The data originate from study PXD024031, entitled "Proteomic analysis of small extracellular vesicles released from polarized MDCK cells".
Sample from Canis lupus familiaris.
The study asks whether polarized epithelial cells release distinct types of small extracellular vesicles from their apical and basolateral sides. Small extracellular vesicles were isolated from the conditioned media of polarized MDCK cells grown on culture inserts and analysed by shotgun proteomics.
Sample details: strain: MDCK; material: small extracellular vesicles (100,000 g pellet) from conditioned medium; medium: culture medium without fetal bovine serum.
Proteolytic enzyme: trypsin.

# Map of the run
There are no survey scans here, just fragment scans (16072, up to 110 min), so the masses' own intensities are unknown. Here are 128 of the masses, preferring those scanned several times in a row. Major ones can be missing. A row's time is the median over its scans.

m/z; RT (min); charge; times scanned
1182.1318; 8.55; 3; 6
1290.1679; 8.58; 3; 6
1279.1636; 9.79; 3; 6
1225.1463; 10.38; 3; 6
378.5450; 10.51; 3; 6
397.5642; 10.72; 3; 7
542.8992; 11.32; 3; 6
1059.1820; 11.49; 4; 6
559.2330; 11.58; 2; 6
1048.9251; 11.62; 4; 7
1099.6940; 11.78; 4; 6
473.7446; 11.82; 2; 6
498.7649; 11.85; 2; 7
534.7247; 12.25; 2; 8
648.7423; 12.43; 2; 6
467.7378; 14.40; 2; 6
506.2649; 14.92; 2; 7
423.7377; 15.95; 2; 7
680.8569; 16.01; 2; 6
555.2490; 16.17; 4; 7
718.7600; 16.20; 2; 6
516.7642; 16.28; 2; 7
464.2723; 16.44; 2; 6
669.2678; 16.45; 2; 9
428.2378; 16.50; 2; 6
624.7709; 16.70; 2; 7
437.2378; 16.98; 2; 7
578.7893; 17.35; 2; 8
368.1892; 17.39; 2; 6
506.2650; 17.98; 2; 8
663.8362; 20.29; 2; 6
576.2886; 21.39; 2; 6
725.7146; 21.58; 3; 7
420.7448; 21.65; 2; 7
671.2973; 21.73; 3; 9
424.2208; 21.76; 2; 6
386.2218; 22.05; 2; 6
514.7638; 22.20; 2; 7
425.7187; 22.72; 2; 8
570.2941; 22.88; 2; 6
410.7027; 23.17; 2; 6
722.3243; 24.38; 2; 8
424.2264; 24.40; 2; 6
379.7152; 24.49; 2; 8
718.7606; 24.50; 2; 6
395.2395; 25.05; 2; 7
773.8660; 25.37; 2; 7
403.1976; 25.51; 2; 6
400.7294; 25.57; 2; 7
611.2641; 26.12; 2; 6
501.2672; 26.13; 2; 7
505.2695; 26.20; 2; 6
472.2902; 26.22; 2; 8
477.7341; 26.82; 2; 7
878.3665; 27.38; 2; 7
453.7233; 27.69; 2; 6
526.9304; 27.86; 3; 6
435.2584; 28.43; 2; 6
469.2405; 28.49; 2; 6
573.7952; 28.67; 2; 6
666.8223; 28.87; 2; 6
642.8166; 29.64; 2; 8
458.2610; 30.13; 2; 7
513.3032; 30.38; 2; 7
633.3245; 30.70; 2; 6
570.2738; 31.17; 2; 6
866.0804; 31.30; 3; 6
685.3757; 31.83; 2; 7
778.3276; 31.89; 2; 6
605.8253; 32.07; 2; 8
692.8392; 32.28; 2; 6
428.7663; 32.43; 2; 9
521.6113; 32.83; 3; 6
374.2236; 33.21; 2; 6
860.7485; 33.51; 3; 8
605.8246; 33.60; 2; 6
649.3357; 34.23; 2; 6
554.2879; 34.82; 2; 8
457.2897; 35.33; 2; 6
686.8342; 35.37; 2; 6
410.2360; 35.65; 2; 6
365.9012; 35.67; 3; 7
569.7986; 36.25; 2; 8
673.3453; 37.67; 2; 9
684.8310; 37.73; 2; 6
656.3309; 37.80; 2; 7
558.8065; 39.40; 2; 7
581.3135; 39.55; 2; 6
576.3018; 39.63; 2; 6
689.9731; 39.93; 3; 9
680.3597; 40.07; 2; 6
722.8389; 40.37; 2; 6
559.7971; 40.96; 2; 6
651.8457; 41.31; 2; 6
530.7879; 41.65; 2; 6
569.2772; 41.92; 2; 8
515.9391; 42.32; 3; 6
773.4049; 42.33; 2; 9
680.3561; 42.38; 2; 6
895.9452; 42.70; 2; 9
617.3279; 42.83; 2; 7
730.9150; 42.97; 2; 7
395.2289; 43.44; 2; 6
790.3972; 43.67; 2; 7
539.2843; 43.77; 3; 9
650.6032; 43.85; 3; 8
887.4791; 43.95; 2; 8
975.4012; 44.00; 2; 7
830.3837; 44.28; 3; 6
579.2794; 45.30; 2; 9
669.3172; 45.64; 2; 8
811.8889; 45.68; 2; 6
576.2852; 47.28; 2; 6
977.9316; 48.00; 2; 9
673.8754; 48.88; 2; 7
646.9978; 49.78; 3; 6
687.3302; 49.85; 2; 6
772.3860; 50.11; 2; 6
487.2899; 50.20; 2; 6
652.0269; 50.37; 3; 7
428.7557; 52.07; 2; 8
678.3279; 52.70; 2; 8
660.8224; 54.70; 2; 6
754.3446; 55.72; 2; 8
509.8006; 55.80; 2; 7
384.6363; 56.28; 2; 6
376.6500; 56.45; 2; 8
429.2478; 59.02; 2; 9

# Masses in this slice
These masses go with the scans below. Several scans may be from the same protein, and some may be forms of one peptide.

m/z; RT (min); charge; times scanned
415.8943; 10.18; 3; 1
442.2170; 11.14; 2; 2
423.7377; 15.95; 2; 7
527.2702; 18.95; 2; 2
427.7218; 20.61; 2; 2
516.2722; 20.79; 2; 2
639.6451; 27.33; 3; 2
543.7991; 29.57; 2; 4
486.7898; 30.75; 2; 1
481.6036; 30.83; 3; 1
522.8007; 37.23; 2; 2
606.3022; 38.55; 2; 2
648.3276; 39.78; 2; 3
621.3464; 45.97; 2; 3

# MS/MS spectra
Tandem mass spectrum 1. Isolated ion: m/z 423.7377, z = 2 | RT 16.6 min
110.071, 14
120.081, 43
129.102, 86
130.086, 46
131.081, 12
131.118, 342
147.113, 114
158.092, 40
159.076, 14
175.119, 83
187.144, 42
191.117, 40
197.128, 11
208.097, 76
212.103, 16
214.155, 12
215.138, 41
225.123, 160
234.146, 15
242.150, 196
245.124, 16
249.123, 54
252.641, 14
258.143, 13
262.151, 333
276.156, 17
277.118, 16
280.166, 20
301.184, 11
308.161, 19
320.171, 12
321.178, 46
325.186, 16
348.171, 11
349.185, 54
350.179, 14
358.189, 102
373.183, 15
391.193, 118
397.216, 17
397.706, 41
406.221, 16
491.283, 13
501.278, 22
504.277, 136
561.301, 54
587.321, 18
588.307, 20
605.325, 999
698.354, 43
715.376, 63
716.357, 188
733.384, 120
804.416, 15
Identified fragments:
175.12 → y1 +R
262.15 → y2 +S
391.19 → y3 +E
504.28 → y4 +L
252.64 → y4++
605.33 → y5 +T
733.38 → y6 +Q
242.15 → b2 +LQ
158.09 → y1-NH3
245.12 → y2-NH3
373.18 → y3-H2O
715.38 → y6-H2O
716.36 → y6-NH3
358.19 → y6-H2O++
225.12 → b2-NH3
325.19 → b3-H2O
214.16 → a2
187.14 → TL-CO internal
197.13 → TL-H2O internal
215.14 → TL internal
Suggested sequence: LQTLESR
Assignment confidence: confident, 99%
Protein: Adhesion G-protein coupled receptor G1 (ADGRG1, A0A8C0S7E2)

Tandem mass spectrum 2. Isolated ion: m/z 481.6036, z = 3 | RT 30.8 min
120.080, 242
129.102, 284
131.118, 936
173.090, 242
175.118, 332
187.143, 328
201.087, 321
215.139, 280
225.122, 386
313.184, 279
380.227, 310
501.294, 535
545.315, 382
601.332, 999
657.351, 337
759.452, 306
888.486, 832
Identified fragments:
175.12 → y1 +R
545.32 → y4 +KNQ
759.45 → y6 +TL
380.23 → y6++
888.49 → y7 +E
501.29 → y8++ +I
601.33 → y10++ +AE
313.18 → b3 +LQA
225.12 → b2-NH3
173.09 → AE-CO internal
187.14 → TL-CO internal
201.09 → AE internal
215.14 → TL internal
Suggested sequence: LQAEIETLKNQR
Assignment confidence: confident, 99%
Protein: Keratin, type II cytoskeletal 8 (KRT8, A0A8C0TLW9) (or a close relative)

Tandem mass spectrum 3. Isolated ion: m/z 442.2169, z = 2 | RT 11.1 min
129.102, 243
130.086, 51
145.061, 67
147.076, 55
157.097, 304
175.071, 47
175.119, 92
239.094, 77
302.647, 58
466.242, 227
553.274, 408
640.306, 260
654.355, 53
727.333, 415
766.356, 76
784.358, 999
Identified fragments:
175.12 → y1 +R
466.24 → y4 +GSF
553.27 → y5 +S
640.31 → y6 +S
727.33 → y7 +S
784.36 → y8 +G
157.10 → b2 +VG
766.36 → y8-H2O
129.10 → a2
145.06 → GS internal
147.08 → SS-CO internal
175.07 → SS internal
Suggested sequence: VGSSSGSFR
Assignment confidence: confident, 99%
Protein: Keratin, type II cytoskeletal 8 (KRT8, A0A8C0TLW9) (or a close relative)

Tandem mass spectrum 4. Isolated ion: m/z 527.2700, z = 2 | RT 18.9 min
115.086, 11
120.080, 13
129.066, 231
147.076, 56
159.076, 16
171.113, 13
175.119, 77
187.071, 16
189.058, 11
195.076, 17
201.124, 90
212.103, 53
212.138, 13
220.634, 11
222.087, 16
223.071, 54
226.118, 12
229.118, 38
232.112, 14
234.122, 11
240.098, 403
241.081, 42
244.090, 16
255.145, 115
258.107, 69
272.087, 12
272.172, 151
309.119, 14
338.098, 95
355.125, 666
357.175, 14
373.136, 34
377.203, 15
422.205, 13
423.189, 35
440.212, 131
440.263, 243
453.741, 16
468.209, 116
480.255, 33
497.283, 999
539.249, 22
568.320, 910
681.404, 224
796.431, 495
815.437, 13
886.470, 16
Identified fragments: -
Suggested sequence: unidentified

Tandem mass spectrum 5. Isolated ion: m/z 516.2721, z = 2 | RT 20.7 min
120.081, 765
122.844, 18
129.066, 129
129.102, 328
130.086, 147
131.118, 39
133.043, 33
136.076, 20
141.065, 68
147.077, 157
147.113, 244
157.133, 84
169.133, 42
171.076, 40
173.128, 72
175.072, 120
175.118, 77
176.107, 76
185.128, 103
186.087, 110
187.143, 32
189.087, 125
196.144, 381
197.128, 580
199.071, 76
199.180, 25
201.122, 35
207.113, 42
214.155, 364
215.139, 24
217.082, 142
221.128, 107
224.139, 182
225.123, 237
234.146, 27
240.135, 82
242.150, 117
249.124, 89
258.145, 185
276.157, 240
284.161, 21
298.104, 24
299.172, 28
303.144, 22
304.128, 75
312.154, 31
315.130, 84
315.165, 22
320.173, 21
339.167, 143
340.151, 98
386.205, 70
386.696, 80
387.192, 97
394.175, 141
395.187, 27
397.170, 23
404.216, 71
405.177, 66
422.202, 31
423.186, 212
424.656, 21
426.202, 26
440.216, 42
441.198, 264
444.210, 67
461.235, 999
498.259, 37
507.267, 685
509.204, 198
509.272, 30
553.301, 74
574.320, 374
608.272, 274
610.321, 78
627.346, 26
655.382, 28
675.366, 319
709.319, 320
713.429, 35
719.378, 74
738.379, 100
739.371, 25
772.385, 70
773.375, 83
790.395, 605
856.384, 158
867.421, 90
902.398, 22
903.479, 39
Identified fragments:
147.11 → y1 +K
276.16 → y2 +E
404.22 → y3 +Q
461.24 → y4 +G
574.32 → y5 +L
675.37 → y6 +T
790.40 → y7 +D
903.48 → y8 +L
242.15 → b2 +QL
129.10 → y1-H2O
130.09 → y1-NH3
258.15 → y2-H2O
386.21 → y3-H2O
387.19 → y3-NH3
444.21 → y4-NH3
772.39 → y7-H2O
773.38 → y7-NH3
386.70 → y7-H2O++
224.14 → b2-H2O
225.12 → b2-NH3
339.17 → b3-H2O
340.15 → b3-NH3
440.22 → b4-H2O
441.20 → b4-NH3
553.30 → b5-H2O
610.32 → b6-H2O
738.38 → b7-H2O
867.42 → b8-H2O
214.16 → a2
507.27 → parent-H2O++
186.09 → GQ internal
187.14 → TL-CO internal
189.09 → DT-CO internal
197.13 → TL-H2O internal
199.07 → DT-H2O internal
215.14 → TL internal
217.08 → DT internal
299.17 → LGQ internal
315.13 → GQE internal
Suggested sequence: QLDTLGQEK
Assignment confidence: confident, 99%
Protein: Keratin, type II cytoskeletal 8 (KRT8, A0A8C0TLW9) (or a close relative)
Likely also present: SSFTVDC[+57.0215]SK [z=2] - b2 175.07, y2 234.15, y3 394.18, b4 423.19, y4 509.20, y5 608.27, y6 709.32, y7 856.38

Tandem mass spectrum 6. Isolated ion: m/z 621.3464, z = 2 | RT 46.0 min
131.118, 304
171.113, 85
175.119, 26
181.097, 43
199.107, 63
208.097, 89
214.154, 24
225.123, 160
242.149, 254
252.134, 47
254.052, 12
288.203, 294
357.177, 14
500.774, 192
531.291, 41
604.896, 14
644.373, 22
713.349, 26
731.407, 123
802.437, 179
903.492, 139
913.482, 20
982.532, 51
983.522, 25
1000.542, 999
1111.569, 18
Identified fragments:
175.12 → y1 +R
288.20 → y2 +L
531.29 → y4 +QD
644.37 → y5 +L
731.41 → y6 +S
802.44 → y7 +A
903.49 → y8 +T
1000.54 → y9 +P
500.77 → y9++
242.15 → b2 +LQ
982.53 → y9-H2O
983.52 → y9-NH3
1111.57 → y10-NH3
225.12 → b2-NH3
214.15 → a2
171.11 → PT-CO internal
181.10 → PT-H2O internal
199.11 → PT internal
357.18 → LQD internal
Suggested sequence: LQPTASLQDLR
Assignment confidence: confident, 99%
Protein: Adhesion G-protein coupled receptor G1 (ADGRG1, A0A8C0S7E2)

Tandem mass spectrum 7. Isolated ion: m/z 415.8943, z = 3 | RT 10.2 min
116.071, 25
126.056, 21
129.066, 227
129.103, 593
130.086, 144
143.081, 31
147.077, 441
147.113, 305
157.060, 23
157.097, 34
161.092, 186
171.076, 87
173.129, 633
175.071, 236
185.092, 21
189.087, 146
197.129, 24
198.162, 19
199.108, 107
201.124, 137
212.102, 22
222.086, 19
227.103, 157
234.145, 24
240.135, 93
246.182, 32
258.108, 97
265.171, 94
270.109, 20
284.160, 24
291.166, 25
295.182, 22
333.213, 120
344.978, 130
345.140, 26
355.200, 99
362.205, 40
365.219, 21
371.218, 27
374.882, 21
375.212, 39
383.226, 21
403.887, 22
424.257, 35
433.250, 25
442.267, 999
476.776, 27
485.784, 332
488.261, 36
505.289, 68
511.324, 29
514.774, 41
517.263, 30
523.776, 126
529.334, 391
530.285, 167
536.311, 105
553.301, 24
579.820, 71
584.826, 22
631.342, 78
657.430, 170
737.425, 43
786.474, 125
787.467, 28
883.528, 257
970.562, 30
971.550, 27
Identified fragments:
147.11 → y1 +K
246.18 → y2 +V
333.21 → y3 +S
529.33 → y5 +PV
265.17 → y5++
657.43 → y6 +K
786.47 → y7 +E
883.53 → y8 +P
442.27 → y8++
970.56 → y9 +S
485.78 → y9++
536.31 → y10++ +T
579.82 → y11++ +S
175.07 → b2 +SS
129.10 → y1-H2O
130.09 → y1-NH3
511.32 → y5-H2O
476.78 → y9-H2O++
157.06 → b2-H2O
258.11 → b3-H2O
345.14 → b4-H2O
147.08 → a2
157.10 → SP-CO internal
161.09 → ST-CO internal
171.08 → ST-H2O internal
185.09 → SP internal
189.09 → ST internal
197.13 → PV internal
199.11 → PE-CO internal
227.10 → PE internal
284.16 → PVS internal
355.20 → PEK internal
Suggested sequence: SSTSPEKPVSVK
Assignment confidence: confident, 99%
Protein: Anion exchange protein (A0A8C0P2W5)

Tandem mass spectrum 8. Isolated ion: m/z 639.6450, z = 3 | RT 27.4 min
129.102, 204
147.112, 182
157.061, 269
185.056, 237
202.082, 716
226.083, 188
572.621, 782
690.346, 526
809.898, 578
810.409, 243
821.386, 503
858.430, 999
Identified fragments:
147.11 → y1 +K
809.90 → y14++
858.43 → y15++ +P
572.62 → y15+++
202.08 → b2 +SN
129.10 → y1-H2O
185.06 → b2-NH3
Suggested sequence: SNPSENEEKEAQSQIVK
Assignment confidence: possible, 60%
Runners-up: something else (possible, 40%)
Protein: DnaJ homolog subfamily C member 3 (A0A8C0NLY2), if the peptide is right

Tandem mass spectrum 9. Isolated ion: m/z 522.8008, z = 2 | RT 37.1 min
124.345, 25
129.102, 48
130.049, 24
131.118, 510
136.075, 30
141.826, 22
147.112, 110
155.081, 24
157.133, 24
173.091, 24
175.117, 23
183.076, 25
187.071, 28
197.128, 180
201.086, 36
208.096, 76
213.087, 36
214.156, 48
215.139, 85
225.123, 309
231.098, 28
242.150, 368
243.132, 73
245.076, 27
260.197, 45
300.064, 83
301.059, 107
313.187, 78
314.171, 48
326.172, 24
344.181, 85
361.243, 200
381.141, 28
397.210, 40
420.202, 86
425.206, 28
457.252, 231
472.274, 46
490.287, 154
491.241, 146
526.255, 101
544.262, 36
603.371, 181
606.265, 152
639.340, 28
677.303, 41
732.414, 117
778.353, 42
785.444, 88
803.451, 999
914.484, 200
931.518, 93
Relative to scan 2, the neutral mass is about 398.20 Da lighter. The peaks in common include that scan's b3. Moved by the same mass: scan 2's y4 to 147.11 (y1 here), y6 to 361.24 (y3 here), y7 to 490.29 (y4 here).
Identified fragments:
147.11 → y1 +K
260.20 → y2 +L
361.24 → y3 +T
490.29 → y4 +E
603.37 → y5 +I
732.41 → y6 +E
803.45 → y7 +A
931.52 → y8 +Q
242.15 → b2 +LQ
313.19 → b3 +A
129.10 → y1-H2O
472.27 → y4-H2O
785.44 → y7-H2O
914.48 → y8-NH3
457.25 → y8-H2O++
225.12 → b2-NH3
425.21 → b4-NH3
214.16 → a2
173.09 → AE-CO internal
183.08 → AE-H2O internal
197.13 → TL-H2O internal
201.09 → AE internal
213.09 → ET-H2O internal
215.14 → TL internal
231.10 → ET internal
314.17 → AEI internal
326.17 → IET-H2O internal
344.18 → IET internal
Suggested sequence: LQAEIETLK
Assignment confidence: confident, 99%
Protein: Keratin, type II cytoskeletal 8 (KRT8, A0A8C0TLW9) (or a close relative)
Likely also present: ELEDATETADAMNR [z=3] - y1 175.12, b2 243.13, y3 420.20, y4 491.24, y5 606.27, y6 677.30, y7 778.35

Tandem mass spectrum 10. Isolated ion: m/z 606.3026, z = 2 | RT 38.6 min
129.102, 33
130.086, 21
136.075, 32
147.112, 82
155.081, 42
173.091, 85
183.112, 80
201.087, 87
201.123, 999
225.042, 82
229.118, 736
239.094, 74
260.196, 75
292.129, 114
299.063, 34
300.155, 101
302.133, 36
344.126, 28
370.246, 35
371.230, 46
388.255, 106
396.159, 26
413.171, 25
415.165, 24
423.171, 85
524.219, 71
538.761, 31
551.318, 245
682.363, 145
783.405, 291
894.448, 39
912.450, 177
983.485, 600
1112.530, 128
Identified fragments:
147.11 → y1 +K
260.20 → y2 +I
388.26 → y3 +Q
551.32 → y4 +Y
682.36 → y5 +M
783.41 → y6 +T
912.45 → y7 +E
983.49 → y8 +A
1112.53 → y9 +E
229.12 → b2 +VE
300.16 → b3 +A
129.10 → y1-H2O
130.09 → y1-NH3
370.25 → y3-H2O
371.23 → y3-NH3
201.12 → a2
173.09 → EA-CO internal
201.09 → EA internal
292.13 → YQ internal
302.13 → AET internal
396.16 → TMY internal
423.17 → MYQ internal
524.22 → TMYQ internal
136.08 → Y immonium
Suggested sequence: VEAETMYQIK
Assignment confidence: confident, 99%
Protein: Keratin, type II cytoskeletal 8 (KRT8, A0A8C0TLW9) (or a close relative)

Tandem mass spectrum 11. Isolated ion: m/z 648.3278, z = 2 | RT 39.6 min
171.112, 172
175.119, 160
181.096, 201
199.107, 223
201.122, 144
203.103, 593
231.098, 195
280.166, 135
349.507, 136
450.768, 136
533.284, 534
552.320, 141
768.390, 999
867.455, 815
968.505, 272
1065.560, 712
Identified fragments:
175.12 → y1 +R
552.32 → y4 +YTI
768.39 → y6 +SE
867.46 → y7 +V
968.51 → y8 +T
1065.56 → y9 +P
533.28 → y9++
231.10 → b2 +TE
203.10 → a2
171.11 → PT-CO internal
181.10 → PT-H2O internal
199.11 → PT internal
201.12 → TV internal
Suggested sequence: TEPTVSEYTIR
Assignment confidence: confident, 99%
Protein: DnaJ homolog subfamily C member 3 (A0A8C0NLY2)

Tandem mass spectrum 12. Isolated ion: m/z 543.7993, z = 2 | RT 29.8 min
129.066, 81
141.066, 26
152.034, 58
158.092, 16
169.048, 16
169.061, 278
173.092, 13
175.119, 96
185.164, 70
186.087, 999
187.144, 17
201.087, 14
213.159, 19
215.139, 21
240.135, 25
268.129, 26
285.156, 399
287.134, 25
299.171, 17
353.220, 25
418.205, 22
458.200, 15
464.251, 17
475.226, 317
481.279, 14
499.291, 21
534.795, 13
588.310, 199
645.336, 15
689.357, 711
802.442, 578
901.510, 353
Identified fragments: -
Suggested sequence: none found

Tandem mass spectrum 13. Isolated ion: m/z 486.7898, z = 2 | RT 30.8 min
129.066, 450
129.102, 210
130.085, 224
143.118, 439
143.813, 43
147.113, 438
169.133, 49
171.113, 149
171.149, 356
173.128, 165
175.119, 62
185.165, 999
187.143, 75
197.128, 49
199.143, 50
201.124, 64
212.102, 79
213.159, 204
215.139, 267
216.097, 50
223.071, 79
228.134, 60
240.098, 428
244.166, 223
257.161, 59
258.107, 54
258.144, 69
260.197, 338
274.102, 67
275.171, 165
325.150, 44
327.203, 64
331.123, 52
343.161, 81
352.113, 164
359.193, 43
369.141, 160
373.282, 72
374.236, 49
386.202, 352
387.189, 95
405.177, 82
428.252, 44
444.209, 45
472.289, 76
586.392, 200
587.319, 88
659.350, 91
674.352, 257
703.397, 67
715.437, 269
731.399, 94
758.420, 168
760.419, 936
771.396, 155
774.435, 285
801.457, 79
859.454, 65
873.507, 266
Identified fragments:
147.11 → y1 +K
275.17 → y2 +Q
374.24 → y3 +V
244.17 → y4++ +L
703.40 → y6 +SE
760.42 → y7 +G
873.51 → y8 +I
213.16 → b2 +VI
129.10 → y1-H2O
130.09 → y1-NH3
257.16 → y2-H2O
258.14 → y2-NH3
428.25 → y8-H2O++
185.17 → a2
274.10 → GSE internal
387.19 → IGSE internal
Suggested sequence: VIGSELVQK
Assignment confidence: confident, 98%
Protein: 26S proteasome regulatory subunit 7 (PSMC2, A0A8C0NDH3)

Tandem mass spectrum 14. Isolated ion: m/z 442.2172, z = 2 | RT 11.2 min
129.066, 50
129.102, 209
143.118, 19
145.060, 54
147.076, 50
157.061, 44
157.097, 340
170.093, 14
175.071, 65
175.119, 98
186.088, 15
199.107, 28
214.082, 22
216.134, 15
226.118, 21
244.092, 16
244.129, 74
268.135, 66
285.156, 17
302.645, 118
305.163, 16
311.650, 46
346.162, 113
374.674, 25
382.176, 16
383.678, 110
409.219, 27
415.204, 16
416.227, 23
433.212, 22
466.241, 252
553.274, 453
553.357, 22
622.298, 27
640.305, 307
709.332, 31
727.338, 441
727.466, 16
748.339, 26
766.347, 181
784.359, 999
Same precursor as scan 3 and at about the same time. Shared peaks include scan 3's b2, y1, y4, y5, y6, y7 and y8.
Identified fragments:
175.12 → y1 +R
409.22 → y3 +SF
466.24 → y4 +G
553.27 → y5 +S
640.31 → y6 +S
727.34 → y7 +S
784.36 → y8 +G
157.10 → b2 +VG
244.13 → b3 +S
305.16 → y2-NH3
268.14 → y5-H2O++
622.30 → y6-H2O
311.65 → y6-H2O++
709.33 → y7-H2O
766.35 → y8-H2O
383.68 → y8-H2O++
226.12 → b3-H2O
129.10 → a2
216.13 → a3
433.21 → parent-H2O++
145.06 → GS internal
147.08 → SS-CO internal
157.06 → SS-H2O internal
175.07 → SS internal
Suggested sequence: VGSSSGSFR
Assignment confidence: confident, 99%
Protein: Keratin, type II cytoskeletal 8 (KRT8, A0A8C0TLW9) (or a close relative)

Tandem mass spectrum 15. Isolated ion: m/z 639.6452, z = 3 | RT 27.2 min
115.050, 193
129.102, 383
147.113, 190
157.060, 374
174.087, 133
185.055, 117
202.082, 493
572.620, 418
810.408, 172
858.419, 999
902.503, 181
Identified fragments:
147.11 → y1 +K
902.50 → y8
858.42 → y15++
572.62 → y15+++
202.08 → b2 +SN
129.10 → y1-H2O
185.06 → b2-NH3
174.09 → a2
Suggested sequence: SNPSENEEKEAQSQIVK
Assignment confidence: possible, 60%
Runners-up: something else (possible, 40%)
Protein: DnaJ homolog subfamily C member 3 (A0A8C0NLY2), if the peptide is right

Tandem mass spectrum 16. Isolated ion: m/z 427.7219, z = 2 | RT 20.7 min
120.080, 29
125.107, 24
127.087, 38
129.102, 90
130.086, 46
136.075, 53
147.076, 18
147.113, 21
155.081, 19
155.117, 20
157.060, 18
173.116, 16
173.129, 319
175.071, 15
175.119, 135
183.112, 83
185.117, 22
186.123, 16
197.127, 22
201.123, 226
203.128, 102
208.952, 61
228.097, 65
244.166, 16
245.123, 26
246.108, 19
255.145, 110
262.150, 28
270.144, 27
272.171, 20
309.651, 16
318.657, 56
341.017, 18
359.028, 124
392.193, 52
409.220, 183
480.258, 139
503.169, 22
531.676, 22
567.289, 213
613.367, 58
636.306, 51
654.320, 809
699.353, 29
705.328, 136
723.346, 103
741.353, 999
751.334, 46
Identified fragments:
175.12 → y1 +R
262.15 → y2 +S
409.22 → y3 +F
480.26 → y4 +A
567.29 → y5 +S
654.32 → y6 +S
741.35 → y7 +S
201.12 → b2 +IS
245.12 → y2-NH3
392.19 → y3-NH3
636.31 → y6-H2O
318.66 → y6-H2O++
723.35 → y7-H2O
183.11 → b2-H2O
270.14 → b3-H2O
173.13 → a2
147.08 → SS-CO internal
157.06 → SS-H2O internal
175.07 → SS internal
228.10 → SSA-H2O internal
246.11 → SSA internal
120.08 → F immonium
Suggested sequence: ISSSAFSR
Assignment confidence: confident, 99%
Protein: Keratin, type II cytoskeletal 8 (KRT8, A0A8C0TLW9) (or a close relative)

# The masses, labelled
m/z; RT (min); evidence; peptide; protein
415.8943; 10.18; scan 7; SSTSPEKPVSVK; Anion exchange protein (A0A8C0P2W5)
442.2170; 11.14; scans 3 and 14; VGSSSGSFR; KRT8 (or a close relative)
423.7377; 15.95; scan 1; LQTLESR; ADGRG1
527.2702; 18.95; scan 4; no label; -
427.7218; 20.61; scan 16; ISSSAFSR; KRT8 (or a close relative)
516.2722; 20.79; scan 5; QLDTLGQEK; KRT8 (or a close relative)
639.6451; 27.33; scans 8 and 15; SNPSENEEKEAQSQIVK (uncertain); DnaJ homolog subfamily C member 3 (A0A8C0NLY2), if the peptide is right
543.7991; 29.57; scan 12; no label; -
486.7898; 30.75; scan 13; VIGSELVQK; PSMC2
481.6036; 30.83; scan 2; LQAEIETLKNQR; KRT8 (or a close relative)
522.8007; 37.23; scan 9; LQAEIETLK; KRT8 (or a close relative)
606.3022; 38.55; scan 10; VEAETMYQIK; KRT8 (or a close relative)
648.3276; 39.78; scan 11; TEPTVSEYTIR; DnaJ homolog subfamily C member 3 (A0A8C0NLY2)
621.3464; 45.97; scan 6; LQPTASLQDLR; ADGRG1

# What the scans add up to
- Scans 1 and 6: 2 peptides of Adhesion G-protein coupled receptor G1 (ADGRG1, A0A8C0S7E2). These scans cover residues 328-334 and 359-369 of its 806 residues.
- Scans 2, 3, 5, 9, 10, 14 and 16: 6 peptides of Keratin, type II cytoskeletal 8 (KRT8, A0A8C0TLW9). These scans cover residues 33-49, 158-166, 284-293 and 325-336 of its 491 residues.